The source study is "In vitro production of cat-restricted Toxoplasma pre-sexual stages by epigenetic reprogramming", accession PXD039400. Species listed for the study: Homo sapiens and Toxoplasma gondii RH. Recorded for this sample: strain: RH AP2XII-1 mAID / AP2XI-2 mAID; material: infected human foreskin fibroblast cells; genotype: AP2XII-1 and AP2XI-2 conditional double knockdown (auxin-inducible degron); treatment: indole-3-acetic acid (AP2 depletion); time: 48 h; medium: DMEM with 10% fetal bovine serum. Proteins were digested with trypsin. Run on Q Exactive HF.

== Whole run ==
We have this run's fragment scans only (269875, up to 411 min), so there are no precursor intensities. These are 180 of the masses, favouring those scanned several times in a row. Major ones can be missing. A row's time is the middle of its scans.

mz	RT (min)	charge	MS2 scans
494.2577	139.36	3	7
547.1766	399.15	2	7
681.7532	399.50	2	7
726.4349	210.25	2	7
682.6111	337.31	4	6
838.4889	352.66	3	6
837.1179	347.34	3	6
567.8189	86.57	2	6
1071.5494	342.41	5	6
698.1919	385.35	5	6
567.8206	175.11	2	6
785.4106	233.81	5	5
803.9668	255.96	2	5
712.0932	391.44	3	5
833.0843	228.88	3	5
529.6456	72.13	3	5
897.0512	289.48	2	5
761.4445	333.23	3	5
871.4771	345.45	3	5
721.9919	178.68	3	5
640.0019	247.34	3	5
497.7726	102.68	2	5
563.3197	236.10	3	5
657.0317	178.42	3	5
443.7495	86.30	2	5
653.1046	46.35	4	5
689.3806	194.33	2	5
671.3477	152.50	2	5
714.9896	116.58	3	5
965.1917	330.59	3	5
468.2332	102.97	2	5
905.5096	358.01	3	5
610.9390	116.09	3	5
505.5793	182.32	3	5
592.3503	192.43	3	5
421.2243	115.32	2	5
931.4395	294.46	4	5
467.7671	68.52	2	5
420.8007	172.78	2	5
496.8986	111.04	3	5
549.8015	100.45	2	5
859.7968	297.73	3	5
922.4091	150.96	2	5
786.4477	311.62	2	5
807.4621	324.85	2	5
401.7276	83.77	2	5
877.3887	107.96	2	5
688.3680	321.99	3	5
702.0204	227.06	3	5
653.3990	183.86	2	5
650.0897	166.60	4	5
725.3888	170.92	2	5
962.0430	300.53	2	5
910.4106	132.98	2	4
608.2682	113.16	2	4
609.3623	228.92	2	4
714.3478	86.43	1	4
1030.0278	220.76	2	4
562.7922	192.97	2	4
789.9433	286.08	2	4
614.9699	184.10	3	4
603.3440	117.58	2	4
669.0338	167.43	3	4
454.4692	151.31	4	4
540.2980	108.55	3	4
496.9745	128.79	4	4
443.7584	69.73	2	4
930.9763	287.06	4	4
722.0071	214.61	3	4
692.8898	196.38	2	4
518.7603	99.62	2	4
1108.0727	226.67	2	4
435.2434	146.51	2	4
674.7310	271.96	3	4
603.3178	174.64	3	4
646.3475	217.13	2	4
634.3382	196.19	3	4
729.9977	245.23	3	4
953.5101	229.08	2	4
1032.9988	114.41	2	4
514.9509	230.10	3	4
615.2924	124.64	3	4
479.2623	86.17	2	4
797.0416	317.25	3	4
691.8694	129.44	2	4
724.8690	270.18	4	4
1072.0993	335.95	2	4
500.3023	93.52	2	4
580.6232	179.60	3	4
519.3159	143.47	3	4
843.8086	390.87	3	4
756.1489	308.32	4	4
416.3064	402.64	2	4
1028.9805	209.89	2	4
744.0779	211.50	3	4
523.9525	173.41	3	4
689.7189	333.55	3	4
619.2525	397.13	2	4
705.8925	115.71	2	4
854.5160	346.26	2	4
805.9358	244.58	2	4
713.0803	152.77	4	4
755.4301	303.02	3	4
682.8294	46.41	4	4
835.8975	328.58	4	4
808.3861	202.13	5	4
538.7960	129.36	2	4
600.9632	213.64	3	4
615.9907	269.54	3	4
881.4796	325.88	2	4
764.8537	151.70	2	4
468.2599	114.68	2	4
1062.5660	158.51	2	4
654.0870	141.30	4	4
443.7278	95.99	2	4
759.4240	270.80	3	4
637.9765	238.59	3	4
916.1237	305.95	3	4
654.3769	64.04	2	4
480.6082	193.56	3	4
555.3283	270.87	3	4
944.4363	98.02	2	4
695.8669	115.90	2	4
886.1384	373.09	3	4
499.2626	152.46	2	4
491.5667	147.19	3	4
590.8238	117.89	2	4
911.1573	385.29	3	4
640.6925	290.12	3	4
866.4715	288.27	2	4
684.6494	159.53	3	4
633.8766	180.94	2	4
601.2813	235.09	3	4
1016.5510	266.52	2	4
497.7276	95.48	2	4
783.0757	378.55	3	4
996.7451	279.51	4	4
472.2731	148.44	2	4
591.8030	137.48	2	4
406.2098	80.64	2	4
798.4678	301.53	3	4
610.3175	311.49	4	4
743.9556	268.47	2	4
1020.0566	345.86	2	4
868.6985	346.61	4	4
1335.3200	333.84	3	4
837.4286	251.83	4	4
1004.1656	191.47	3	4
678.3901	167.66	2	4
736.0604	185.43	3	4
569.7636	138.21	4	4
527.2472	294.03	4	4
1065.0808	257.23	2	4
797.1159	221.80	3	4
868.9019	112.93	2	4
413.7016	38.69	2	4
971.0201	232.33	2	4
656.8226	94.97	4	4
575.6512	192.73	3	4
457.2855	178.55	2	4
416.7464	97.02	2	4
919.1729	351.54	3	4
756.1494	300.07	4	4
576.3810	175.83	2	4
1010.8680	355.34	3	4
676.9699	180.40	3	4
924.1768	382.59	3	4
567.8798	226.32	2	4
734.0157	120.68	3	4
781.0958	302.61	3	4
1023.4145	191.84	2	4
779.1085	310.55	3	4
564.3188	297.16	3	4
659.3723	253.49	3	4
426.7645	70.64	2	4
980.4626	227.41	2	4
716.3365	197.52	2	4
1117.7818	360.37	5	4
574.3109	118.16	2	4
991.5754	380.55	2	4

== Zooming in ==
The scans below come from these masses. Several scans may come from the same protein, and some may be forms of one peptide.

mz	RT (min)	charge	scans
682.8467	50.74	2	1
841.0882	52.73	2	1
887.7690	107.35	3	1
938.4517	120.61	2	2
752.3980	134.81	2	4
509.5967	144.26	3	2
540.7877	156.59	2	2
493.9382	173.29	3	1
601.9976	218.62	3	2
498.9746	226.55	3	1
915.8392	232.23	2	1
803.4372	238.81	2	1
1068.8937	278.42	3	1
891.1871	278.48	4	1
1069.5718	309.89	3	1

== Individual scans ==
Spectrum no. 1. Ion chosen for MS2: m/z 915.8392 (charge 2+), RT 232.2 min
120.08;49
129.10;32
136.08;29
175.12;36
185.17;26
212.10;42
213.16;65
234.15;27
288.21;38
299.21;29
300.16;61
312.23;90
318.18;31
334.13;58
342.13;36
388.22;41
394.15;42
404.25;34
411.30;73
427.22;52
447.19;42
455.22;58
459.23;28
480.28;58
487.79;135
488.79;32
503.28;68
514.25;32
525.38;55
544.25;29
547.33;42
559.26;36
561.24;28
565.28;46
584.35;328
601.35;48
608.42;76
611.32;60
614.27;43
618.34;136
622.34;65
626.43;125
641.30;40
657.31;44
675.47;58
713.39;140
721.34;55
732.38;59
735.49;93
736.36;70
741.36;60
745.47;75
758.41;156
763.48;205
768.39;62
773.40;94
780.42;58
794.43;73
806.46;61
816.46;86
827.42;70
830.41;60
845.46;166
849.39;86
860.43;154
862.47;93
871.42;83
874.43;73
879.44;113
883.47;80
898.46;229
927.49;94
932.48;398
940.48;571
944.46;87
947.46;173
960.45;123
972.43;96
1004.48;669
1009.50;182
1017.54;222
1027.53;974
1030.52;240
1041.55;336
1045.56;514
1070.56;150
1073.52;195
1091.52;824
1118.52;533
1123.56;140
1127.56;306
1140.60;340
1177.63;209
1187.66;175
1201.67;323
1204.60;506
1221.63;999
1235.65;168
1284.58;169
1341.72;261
Assignments: no ion series assigned
ID: no reliable match
Several fragments fit a peptide of similar m/z: VLVVYSNSPSPVVVVLSGSM(ox)EPALQR/3 at m/z 915.17, with y1 175.12, b2 213.16, b3 312.23, b4 411.30, y5 584.35, y6 713.39, y7 860.43, b8 862.47, y8 947.46, y9 1004.48, y10 1091.52, y11 1204.60

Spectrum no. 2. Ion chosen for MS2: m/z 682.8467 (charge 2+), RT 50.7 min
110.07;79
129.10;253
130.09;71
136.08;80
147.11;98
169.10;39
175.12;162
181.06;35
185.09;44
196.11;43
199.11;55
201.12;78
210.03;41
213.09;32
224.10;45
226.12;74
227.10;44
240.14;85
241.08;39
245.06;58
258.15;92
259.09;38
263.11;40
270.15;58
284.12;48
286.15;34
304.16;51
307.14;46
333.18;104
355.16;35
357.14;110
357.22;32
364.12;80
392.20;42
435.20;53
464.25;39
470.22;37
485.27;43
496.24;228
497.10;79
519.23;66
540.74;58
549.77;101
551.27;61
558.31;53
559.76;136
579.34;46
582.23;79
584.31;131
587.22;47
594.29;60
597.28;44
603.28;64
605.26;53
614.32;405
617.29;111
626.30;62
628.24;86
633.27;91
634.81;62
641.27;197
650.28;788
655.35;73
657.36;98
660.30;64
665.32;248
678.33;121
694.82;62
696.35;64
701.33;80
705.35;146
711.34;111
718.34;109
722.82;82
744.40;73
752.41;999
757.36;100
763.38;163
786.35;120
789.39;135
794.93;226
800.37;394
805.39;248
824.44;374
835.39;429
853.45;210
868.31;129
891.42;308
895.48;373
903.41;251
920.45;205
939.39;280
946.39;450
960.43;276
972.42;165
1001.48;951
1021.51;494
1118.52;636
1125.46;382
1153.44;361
Assignments:
| m/z | ion |
|---|---|
| 175.12 | y1 +R |
| 584.31 | y5 |
| 655.35 | y6 +A |
| 752.41 | y7 +P |
| 853.45 | y8 +T |
| 201.12 | a2 |
ID: DLDPATPAPQPSR
Estimated probability: 90%

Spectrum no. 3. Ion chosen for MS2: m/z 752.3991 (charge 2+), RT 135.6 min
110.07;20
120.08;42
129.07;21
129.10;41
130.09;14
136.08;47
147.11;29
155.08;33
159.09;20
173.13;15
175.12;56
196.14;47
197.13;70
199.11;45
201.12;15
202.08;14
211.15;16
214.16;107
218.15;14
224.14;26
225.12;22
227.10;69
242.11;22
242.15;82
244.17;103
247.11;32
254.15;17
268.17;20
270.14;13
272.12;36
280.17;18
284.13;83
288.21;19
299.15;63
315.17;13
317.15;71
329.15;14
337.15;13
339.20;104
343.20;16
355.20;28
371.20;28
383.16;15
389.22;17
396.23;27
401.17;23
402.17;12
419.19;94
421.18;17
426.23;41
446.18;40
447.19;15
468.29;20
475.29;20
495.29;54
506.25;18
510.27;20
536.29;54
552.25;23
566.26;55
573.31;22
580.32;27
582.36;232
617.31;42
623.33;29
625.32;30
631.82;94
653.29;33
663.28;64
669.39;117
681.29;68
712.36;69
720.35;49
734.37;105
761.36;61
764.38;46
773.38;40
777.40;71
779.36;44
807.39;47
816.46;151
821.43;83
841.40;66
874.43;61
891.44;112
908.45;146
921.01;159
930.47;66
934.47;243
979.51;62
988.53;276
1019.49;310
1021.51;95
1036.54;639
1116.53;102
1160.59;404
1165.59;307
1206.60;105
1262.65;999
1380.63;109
Assignments:
| m/z | ion |
|---|---|
| 147.11 | y1 +K |
| 244.17 | y2 +P |
| 582.36 | y5 +PLQ |
| 669.39 | y6 +S |
| 816.46 | y7 +F |
| 1036.54 | y9 +GY |
| 1165.59 | y10 +E |
| 1262.65 | y11 +P |
| 631.82 | y11²⁺ |
| 242.15 | b2 +QL |
| 339.20 | b3 +P |
| 1019.49 | b9 |
| 129.10 | y1-H2O |
| 130.09 | y1-NH3 |
| 355.20 | y3-NH3 |
| 510.27 | y9-NH3²⁺ |
| 224.14 | b2-H2O |
| 225.12 | b2-NH3 |
| 214.16 | a2 |
| 199.11 | internal-PE-CO |
| 211.15 | internal-LP |
| 227.10 | internal-PE |
| 284.13 | internal-PEG |
| 426.23 | internal-SPLQ |
| 447.19 | internal-PEGY |
| 681.29 | internal-PEGYFS |
| 120.08 | imm F |
| 136.08 | imm Y |
ID: QLPEGYFSPLQPK
Estimated probability: 99%

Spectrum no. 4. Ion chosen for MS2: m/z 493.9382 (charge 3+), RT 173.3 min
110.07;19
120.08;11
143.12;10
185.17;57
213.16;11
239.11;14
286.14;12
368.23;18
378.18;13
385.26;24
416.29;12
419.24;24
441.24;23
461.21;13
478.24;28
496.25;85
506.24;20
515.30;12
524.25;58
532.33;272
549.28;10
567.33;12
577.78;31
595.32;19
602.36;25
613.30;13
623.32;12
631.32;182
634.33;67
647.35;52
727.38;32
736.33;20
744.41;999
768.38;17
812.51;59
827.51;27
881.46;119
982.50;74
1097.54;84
Assignments:
| m/z | ion |
|---|---|
| 385.26 | y3 +PRL |
| 532.33 | y4 +F |
| 647.35 | y5 +D |
| 744.41 | y6 +P |
| 881.46 | y7 +H |
| 441.24 | y7²⁺ |
| 982.50 | y8 +T |
| 1097.54 | y9 +D |
| 549.28 | y9²⁺ |
| 634.33 | y11²⁺ +GL |
| 213.16 | b2 +LV |
| 368.23 | y3-NH3 |
| 515.30 | y4-NH3 |
| 727.38 | y6-NH3 |
| 185.17 | a2 |
| 239.11 | internal-TH |
| 286.14 | internal-GLD |
| 110.07 | imm H |
| 120.08 | imm F |
ID: LVGLDTHPDFPRL
Estimated probability: 99%

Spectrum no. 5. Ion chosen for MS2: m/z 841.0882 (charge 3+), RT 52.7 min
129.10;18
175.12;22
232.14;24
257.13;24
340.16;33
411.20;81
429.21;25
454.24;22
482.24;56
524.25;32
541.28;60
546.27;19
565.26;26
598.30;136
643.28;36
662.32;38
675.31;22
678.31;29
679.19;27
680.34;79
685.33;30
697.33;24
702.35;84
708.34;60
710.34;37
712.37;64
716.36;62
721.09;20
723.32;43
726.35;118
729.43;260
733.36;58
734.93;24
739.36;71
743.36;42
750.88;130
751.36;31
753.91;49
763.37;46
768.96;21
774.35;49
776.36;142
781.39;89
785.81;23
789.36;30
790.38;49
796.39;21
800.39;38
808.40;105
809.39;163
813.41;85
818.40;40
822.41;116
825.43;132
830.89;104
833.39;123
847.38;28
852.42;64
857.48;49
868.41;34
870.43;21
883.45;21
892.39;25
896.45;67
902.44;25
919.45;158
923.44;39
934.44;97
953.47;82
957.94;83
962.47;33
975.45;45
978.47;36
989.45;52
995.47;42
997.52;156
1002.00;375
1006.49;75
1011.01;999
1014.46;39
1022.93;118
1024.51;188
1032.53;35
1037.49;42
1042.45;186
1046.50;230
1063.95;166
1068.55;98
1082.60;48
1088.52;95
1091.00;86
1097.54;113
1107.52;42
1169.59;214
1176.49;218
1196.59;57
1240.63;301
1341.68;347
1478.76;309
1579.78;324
Assignments:
| m/z | ion |
|---|---|
| 175.12 | y1 +R |
| 232.14 | y2 +G |
| 541.28 | y5 +PPD |
| 598.30 | y6 +G |
| 726.35 | y7 +Q |
| 825.43 | y8 +V |
| 896.45 | y9 +A |
| 997.52 | y10 +T |
| 1068.55 | y11 +A |
| 1169.59 | y12 +T |
| 1240.63 | y13 +A |
| 1341.68 | y14 +T |
| 1478.76 | y15 +H |
| 1579.78 | y16 +T |
| 790.38 | y16²⁺ |
| 883.45 | y18²⁺ +SV |
| 962.47 | y20²⁺ +GT |
| 1011.01 | y21²⁺ +P |
| 257.13 | b4 |
| 429.21 | b6 +AT |
| 524.25 | y5-NH3 |
| 708.34 | y7-H2O |
| 808.40 | y8-NH3 |
| 781.39 | y16-H2O²⁺ |
| 1002.00 | y21-H2O²⁺ |
| 1088.52 | y23-NH3²⁺ |
| 411.20 | b6-H2O |
| 482.24 | b7-H2O |
| 1024.51 | b13-H2O |
| 953.47 | b22-NH3²⁺ |
| 340.16 | internal-THT |
ID: AAGGATAPGTSVTHTATATAVQGPPDGR selected as M+1
Estimated probability: 99%

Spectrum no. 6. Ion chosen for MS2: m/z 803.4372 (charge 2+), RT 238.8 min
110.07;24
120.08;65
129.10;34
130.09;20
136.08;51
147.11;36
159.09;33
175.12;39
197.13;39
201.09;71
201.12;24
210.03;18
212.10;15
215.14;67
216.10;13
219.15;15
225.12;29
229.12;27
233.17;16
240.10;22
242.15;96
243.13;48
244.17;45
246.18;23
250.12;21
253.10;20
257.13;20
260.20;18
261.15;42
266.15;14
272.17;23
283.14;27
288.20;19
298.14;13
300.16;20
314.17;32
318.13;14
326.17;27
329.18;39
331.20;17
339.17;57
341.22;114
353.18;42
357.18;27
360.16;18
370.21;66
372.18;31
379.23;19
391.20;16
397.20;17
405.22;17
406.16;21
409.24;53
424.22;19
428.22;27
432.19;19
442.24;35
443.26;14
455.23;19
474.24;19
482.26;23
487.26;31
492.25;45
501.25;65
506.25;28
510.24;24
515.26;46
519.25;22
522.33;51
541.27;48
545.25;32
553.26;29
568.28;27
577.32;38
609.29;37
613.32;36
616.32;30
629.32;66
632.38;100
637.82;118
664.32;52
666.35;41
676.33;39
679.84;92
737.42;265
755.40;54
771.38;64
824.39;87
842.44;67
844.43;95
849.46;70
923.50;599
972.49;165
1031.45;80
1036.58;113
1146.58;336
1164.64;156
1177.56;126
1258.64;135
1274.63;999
Assignments:
| m/z | ion |
|---|---|
| 147.11 | y1 +K |
| 246.18 | y2 +V |
| 409.24 | y3 +Y |
| 522.33 | y4 +L |
| 737.42 | y6 +SQ |
| 923.50 | y7 +W |
| 1036.58 | y8 +L |
| 1164.64 | y9 +Q |
| 201.09 | b2 +AE |
| 314.17 | b3 +L |
| 442.24 | b4 +Q |
| 129.10 | y1-H2O |
| 130.09 | y1-NH3 |
| 424.22 | b4-H2O |
| 553.26 | b5-NH3 |
| 666.35 | b6-NH3 |
| 329.18 | internal-SQL |
| 370.21 | internal-LQQ |
| 405.22 | internal-QLY |
| 492.25 | internal-SQLY |
| 136.08 | imm Y |
| 159.09 | imm W |
ID: AELQQLWSQLYVK
Estimated probability: 99%

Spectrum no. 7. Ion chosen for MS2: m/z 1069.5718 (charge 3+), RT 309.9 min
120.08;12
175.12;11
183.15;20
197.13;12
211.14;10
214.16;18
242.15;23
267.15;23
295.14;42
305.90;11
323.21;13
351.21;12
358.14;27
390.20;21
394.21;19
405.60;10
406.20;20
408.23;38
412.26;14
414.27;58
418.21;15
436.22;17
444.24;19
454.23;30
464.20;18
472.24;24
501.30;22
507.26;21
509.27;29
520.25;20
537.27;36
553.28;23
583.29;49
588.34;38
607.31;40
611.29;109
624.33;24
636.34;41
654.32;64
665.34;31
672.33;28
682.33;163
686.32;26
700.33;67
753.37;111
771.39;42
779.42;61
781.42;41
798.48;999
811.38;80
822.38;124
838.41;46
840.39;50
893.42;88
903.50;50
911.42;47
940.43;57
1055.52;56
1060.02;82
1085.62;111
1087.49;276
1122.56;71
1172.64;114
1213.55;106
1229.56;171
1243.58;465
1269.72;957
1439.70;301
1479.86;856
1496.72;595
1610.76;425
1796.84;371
Assignments:
| m/z | ion |
|---|---|
| 414.27 | y4 |
| 501.30 | y5 +S |
| 588.34 | y6 +S |
| 351.21 | y7²⁺ +L |
| 798.48 | y8 +P |
| 1085.62 | y11 +SSI |
| 1172.64 | y12 +S |
| 1269.72 | y13 +P |
| 1479.86 | y15 +PL |
| 295.14 | b2 +FF |
| 408.23 | b3 +L |
| 537.27 | b4 +E |
| 700.33 | b5 +Y |
| 1229.56 | b10 |
| 1496.72 | b13 +PVA |
| 242.15 | y5-H2O²⁺ |
| 682.33 | b5-H2O |
| 267.15 | a2 |
| 183.15 | internal-PL-CO |
| 197.13 | internal-VP |
| 211.14 | internal-PL |
| 390.20 | internal-FLE |
| 406.20 | internal-LEY |
| 472.24 | internal-PSSSI |
| 120.08 | imm F |
ID: FFLEYVPM(ox)EGPVAASAPLPSSSIPLSSPLGK selected as M+2
Estimated probability: 90%

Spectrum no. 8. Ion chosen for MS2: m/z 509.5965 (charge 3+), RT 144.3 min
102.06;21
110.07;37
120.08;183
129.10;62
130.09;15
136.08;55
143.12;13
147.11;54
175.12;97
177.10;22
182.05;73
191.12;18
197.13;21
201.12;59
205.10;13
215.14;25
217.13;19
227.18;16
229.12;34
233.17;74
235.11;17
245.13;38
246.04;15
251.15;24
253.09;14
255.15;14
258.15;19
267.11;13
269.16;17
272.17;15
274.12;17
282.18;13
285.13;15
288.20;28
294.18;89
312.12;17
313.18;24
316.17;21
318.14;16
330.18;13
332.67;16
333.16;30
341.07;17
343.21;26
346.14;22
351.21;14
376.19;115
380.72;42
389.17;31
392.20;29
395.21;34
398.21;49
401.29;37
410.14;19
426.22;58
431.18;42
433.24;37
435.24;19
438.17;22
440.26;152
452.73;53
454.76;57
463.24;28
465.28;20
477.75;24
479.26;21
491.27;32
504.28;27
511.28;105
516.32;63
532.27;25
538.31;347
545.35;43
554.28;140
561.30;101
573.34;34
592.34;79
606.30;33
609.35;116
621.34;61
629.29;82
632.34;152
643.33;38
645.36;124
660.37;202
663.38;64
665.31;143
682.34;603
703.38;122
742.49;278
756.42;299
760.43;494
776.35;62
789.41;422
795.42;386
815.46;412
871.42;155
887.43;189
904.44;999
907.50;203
Assignments:
| m/z | ion |
|---|---|
| 175.12 | y1 +R |
| 426.22 | y3 +NH |
| 554.28 | y4 +Q |
| 682.34 | y5 +Q |
| 795.42 | y6 +I |
| 398.21 | y6²⁺ |
| 454.76 | y7²⁺ +L |
| 205.10 | y3-NH3²⁺ |
| 665.31 | y5-NH3 |
| 333.16 | y5-NH3²⁺ |
| 102.06 | imm E |
| 110.07 | imm H |
| 120.08 | imm F |
ID: GGELFDLIQQNHR
Estimated probability: 80%
Lower-ranked matches: other, 20%

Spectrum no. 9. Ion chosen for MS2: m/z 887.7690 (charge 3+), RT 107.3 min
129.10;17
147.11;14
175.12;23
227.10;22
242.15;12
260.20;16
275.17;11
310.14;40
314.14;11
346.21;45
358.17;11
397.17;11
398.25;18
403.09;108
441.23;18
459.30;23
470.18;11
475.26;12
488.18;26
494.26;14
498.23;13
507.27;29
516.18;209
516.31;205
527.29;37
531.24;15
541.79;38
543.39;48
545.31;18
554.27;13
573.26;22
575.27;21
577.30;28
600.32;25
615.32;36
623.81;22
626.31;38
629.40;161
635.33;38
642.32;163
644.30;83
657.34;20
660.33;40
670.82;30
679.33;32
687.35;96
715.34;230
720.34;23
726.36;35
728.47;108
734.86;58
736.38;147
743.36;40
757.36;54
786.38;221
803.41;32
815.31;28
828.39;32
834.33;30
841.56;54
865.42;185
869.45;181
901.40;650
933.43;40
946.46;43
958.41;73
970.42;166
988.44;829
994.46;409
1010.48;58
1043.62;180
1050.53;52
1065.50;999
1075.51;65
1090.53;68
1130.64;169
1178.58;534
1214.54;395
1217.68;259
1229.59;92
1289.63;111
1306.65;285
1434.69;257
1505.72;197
Assignments:
| m/z | ion |
|---|---|
| 147.11 | y1 +K |
| 275.17 | y2 +Q |
| 346.21 | y3 +A |
| 459.30 | y4 +L |
| 516.31 | y5 +G |
| 629.40 | y6 +I |
| 728.47 | y7 +V |
| 841.56 | y8 +L |
| 1043.62 | y10 +SD |
| 1130.64 | y11 +S |
| 1217.68 | y12 +S |
| 573.26 | b5 |
| 644.30 | b6 +A |
| 715.34 | b7 +A |
| 358.17 | b7²⁺ |
| 786.38 | b8 +A |
| 901.40 | b9 +D |
| 988.44 | b10 +S |
| 1214.54 | b12 +PE |
| 129.10 | y1-H2O |
| 314.14 | b6-NH3²⁺ |
| 970.42 | b10-H2O |
| 958.41 | b19-H2O²⁺ |
| 687.35 | a7 |
| 227.10 | internal-PE |
| 242.15 | internal-GLA |
ID: RAEESAAADSPETESSSDLVIGLAQK
Estimated probability: 99%

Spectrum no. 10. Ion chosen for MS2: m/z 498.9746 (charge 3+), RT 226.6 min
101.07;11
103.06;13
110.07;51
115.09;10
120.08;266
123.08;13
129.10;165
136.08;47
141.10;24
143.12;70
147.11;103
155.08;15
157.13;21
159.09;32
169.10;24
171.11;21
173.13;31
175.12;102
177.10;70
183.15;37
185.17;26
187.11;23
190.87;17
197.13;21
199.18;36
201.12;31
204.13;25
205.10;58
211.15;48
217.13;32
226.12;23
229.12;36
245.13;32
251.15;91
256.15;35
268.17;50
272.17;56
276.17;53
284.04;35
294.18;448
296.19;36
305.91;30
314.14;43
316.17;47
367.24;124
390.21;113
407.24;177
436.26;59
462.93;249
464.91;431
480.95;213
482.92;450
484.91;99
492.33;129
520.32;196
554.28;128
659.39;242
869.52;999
Assignments:
| m/z | ion |
|---|---|
| 147.11 | y1 +K |
| 204.13 | y2 +G |
| 390.21 | y3 +W |
| 659.39 | y6 +GVI |
| 869.52 | y8 +PL |
| 171.11 | b2 +GL |
| 129.10 | y1-H2O |
| 187.11 | y2-NH3 |
| 143.12 | a2 |
| 268.17 | internal-PLG |
| 367.24 | internal-PLGV |
| 159.09 | imm W |
ID: GLIDVKPLGVIWGK
Estimated probability: 80%
Lower-ranked matches: other, 20%

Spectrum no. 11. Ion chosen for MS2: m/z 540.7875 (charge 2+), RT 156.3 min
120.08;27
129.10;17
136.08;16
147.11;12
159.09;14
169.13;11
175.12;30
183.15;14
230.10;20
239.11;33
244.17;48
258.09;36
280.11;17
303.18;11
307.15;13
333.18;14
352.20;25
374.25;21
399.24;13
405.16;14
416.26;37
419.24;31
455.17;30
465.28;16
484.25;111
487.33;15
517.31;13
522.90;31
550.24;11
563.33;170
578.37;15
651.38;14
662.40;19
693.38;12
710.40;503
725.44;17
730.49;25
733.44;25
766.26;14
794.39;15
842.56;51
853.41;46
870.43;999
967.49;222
Assignments:
| m/z | ion |
|---|---|
| 175.12 | y1 +R |
| 303.18 | y2 +Q |
| 416.26 | y3 +L |
| 563.33 | y4 +F |
| 710.40 | y5 +F |
| 870.43 | y6 +C(cam) |
| 967.49 | y7 +P |
| 484.25 | y7²⁺ |
| 399.24 | y3-NH3 |
| 853.41 | y6-NH3 |
| 183.15 | a2 |
| 230.10 | internal-PC(cam)-CO |
| 258.09 | internal-PC(cam) |
| 405.16 | internal-PC(cam)F |
| 455.17 | internal-C(cam)FF |
| 120.08 | imm F |
ID: LPC(cam)FFLQR
Estimated probability: 99%
Likely co-fragmented peptide: THILLFLPK/2 at m/z 541.34, with y1 147.11, b2 239.11, y2 244.17, b3 352.20, b4 465.28, b5 578.37, b6 725.44, y6 730.49

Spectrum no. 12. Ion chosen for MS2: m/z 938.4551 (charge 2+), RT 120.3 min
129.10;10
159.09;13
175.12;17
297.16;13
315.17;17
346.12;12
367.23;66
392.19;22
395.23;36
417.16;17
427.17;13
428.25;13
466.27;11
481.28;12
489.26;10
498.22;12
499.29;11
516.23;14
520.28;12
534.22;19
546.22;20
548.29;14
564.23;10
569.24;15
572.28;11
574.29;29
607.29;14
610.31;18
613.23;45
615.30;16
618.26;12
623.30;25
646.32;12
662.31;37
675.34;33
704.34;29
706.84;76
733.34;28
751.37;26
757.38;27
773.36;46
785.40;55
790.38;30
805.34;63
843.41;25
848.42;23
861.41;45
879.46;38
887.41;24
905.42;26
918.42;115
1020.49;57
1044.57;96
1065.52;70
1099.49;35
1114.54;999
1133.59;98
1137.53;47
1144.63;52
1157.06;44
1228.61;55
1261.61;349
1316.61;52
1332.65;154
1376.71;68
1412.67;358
Assignments:
| m/z | ion |
|---|---|
| 175.12 | y1 +R |
| 805.34 | y7 |
| 918.42 | y8 +I |
| 1114.54 | y10 +PV |
| 1261.61 | y11 +F |
| 1332.65 | y12 +A |
| 615.30 | b6 |
| 346.12 | internal-SEE |
| 367.23 | internal-PVIG |
| 417.16 | internal-SEEA |
ID: VVSEEAFPVIGEEEGER
Estimated probability: 85%
Lower-ranked matches: other, 15%

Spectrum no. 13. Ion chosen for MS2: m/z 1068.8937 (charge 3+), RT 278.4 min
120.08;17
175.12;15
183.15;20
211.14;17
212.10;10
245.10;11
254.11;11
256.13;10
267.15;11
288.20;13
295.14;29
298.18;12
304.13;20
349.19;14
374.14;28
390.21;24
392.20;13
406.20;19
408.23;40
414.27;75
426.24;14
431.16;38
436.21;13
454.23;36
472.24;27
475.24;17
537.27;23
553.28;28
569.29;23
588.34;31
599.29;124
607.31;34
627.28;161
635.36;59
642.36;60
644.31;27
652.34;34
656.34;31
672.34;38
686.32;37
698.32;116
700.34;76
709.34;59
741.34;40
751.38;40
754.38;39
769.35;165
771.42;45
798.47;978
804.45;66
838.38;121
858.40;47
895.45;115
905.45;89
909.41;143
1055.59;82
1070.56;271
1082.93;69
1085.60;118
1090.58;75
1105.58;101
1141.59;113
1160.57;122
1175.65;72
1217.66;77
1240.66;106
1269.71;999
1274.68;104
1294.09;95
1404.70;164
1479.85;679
Assignments:
| m/z | ion |
|---|---|
| 414.27 | y4 |
| 588.34 | y6 +SS |
| 798.47 | y8 +PL |
| 1085.60 | y11 +SSI |
| 1269.71 | y13 +PS |
| 635.36 | y13²⁺ |
| 1479.85 | y15 +PL |
| 295.14 | b2 +FF |
| 408.23 | b3 +L |
| 537.27 | b4 +E |
| 700.34 | b5 +Y |
| 267.15 | a2 |
| 672.34 | a5 |
| 183.15 | internal-PL-CO |
| 211.14 | internal-PL |
| 245.10 | internal-PM(ox) |
| 256.13 | internal-SAP |
| 298.18 | internal-LPS |
| 374.14 | internal-PM(ox)E |
| 390.21 | internal-FLE |
| 406.20 | internal-LEY |
| 431.16 | internal-PM(ox)EG |
| 472.24 | internal-PSSSI |
| 569.29 | internal-PLPSSS |
| 627.28 | internal-PM(ox)EGPV |
| 120.08 | imm F |
ID: FFLEYVPM(ox)EGPVAASAPLPSSSIPLSSPLGK
Estimated probability: 90%

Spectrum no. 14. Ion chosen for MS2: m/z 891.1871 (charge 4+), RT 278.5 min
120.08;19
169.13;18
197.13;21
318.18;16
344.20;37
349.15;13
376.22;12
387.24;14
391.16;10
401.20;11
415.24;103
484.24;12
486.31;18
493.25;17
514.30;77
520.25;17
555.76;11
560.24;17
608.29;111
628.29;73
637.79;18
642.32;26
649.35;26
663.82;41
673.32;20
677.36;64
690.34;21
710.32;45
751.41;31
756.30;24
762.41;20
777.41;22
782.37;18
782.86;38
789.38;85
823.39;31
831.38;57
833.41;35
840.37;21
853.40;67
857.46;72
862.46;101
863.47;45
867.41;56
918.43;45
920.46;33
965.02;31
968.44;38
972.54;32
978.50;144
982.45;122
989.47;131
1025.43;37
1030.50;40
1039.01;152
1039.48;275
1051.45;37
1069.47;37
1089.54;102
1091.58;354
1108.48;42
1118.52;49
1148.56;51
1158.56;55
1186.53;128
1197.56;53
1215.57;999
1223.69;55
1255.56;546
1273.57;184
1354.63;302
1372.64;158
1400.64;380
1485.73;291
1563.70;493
Assignments:
| m/z | ion |
|---|---|
| 376.22 | y4 |
| 642.32 | y6 +EH |
| 789.38 | y7 +F |
| 918.43 | y8 +E |
| 989.47 | y9 +A |
| 1118.52 | y10 +E |
| 1215.57 | y11 +P |
| 608.29 | y11²⁺ |
| 1400.64 | y13 +GQ |
| 1563.70 | y14 +Y |
| 782.37 | y14²⁺ |
| 867.41 | y16²⁺ +AV |
| 1039.01 | y19²⁺ +PVF |
| 401.20 | b4 |
| 853.40 | b8 |
| 982.45 | b9 +E |
| 1039.48 | b10 +G |
| 1186.53 | b11 +F |
| 1273.57 | b12 +S |
| 1372.64 | b13 +V |
| 1485.73 | b14 +L |
| 1197.56 | y11-H2O |
| 823.39 | y15-NH3²⁺ |
| 1030.50 | y19-NH3²⁺ |
| 1255.56 | b12-H2O |
| 628.29 | b12-H2O²⁺ |
| 1354.63 | b13-H2O |
| 169.13 | internal-PV-CO |
| 197.13 | internal-PV |
| 318.18 | internal-VFA |
| 344.20 | internal-PVF |
| 349.15 | internal-YGQ |
| 415.24 | internal-PVFA |
| 514.30 | internal-PVFAV |
| 120.08 | imm F |
ID: TDALVSHEEGFSVLPVFAVYGQPEAEFEHSAAK
Estimated probability: 99%

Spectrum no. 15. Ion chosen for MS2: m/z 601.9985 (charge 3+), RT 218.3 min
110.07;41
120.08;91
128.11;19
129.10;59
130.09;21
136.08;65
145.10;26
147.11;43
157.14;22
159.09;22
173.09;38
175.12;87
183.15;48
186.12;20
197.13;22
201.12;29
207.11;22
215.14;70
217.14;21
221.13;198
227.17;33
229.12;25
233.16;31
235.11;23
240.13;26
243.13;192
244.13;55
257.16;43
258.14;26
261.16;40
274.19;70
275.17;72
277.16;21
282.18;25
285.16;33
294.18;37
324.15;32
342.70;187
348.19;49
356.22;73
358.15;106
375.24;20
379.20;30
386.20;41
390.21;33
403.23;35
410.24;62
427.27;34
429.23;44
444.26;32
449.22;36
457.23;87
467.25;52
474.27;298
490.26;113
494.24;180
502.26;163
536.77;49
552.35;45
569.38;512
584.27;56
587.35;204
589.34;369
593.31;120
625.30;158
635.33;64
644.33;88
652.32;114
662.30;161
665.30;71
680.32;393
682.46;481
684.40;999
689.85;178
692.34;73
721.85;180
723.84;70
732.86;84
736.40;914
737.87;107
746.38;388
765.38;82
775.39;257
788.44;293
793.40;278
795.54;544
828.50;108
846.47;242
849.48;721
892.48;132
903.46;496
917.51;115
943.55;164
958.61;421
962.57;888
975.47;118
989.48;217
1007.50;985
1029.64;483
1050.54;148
Assignments:
| m/z | ion |
|---|---|
| 147.11 | y1 +K |
| 275.17 | y2 +Q |
| 403.23 | y3 +Q |
| 474.27 | y4 +A |
| 587.35 | y5 +L |
| 294.18 | y5²⁺ |
| 684.40 | y6 +P |
| 342.70 | y6²⁺ |
| 494.24 | b4 |
| 680.32 | b5 +W |
| 793.40 | b6 +L |
| 892.48 | b7 +V |
| 1007.50 | b8 +D |
| 129.10 | y1-H2O |
| 130.09 | y1-NH3 |
| 257.16 | y2-H2O |
| 258.14 | y2-NH3 |
| 386.20 | y3-NH3 |
| 662.30 | b5-H2O |
| 775.39 | b6-H2O |
| 989.48 | b8-H2O |
| 652.32 | a5 |
| 282.18 | internal-PLA |
| 410.24 | internal-PLAQ |
| 110.07 | imm H |
| 159.09 | imm W |
ID: ENLHWLVDIPLAQQK
Estimated probability: 98%
Likely co-fragmented peptide: TAAYLIPLLAR/2 at m/z 601.37, with b2 173.09, y1 175.12, b3 244.13, y5 569.38, y6 682.46, y7 795.54, y8 958.61, y9 1029.64

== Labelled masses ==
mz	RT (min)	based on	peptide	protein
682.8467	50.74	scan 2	DLDPATPAPQPSR	non-specific serine/threonine protein kinase (V4YXF7)
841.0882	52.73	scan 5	AAGGATAPGTSVTHTATATAVQGPPDGR selected as M+1	non-specific serine/threonine protein kinase (V4YXF7)
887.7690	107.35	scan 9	RAEESAAADSPETESSSDLVIGLAQK	histone acetyltransferase (A0A125YLX0)
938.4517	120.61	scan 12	VVSEEAFPVIGEEEGER	non-specific serine/threonine protein kinase (V4YXF7)
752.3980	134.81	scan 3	QLPEGYFSPLQPK	XPG N-terminal domain-containing protein (A0A7J6JYW0)
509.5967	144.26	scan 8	GGELFDLIQQNHR (uncertain)	non-specific serine/threonine protein kinase (V4YXF7), if the peptide is right
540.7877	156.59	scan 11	LPC(cam)FFLQR	XPG N-terminal domain-containing protein (A0A7J6JYW0)
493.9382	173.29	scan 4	LVGLDTHPDFPRL	XPG N-terminal domain-containing protein (A0A7J6JYW0)
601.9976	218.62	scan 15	ENLHWLVDIPLAQQK	histone acetyltransferase (A0A125YLX0)
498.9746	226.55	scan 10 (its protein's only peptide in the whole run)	GLIDVKPLGVIWGK (uncertain)	UBLCP1, if the peptide is right (rests on one peptide)
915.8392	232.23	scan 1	unknown	-
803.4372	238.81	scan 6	AELQQLWSQLYVK	histone acetyltransferase (A0A125YLX0)
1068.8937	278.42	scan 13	FFLEYVPM(ox)EGPVAASAPLPSSSIPLSSPLGK	XPG N-terminal domain-containing protein (A0A7J6JYW0)
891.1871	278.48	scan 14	TDALVSHEEGFSVLPVFAVYGQPEAEFEHSAAK	histone acetyltransferase (A0A125YLX0)
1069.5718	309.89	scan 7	FFLEYVPM(ox)EGPVAASAPLPSSSIPLSSPLGK selected as M+2	XPG N-terminal domain-containing protein (A0A7J6JYW0)

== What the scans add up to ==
- Scans 2, 5 and 12: 3 peptides of non-specific serine/threonine protein kinase (BN1205_069410, V4YXF7, Toxoplasma gondii). These scans cover residues 857-869, 1130-1157 and 1164-1180 of its 2133 residues. Scan 8 may belong here too.
- Scans 3, 4, 7, 11 and 13: 4 peptides of XPG N-terminal domain-containing protein (TGRH88_043010, A0A7J6JYW0, Toxoplasma gondii). These scans cover residues 634-654, 663-693 and 755-767 of its 767 residues.
- Scans 6, 9, 14 and 15: 4 peptides of histone acetyltransferase (TGVEG_293380, A0A125YLX0, Toxoplasma gondii). These scans cover residues 291-316, 371-403 and 690-717 of its 741 residues.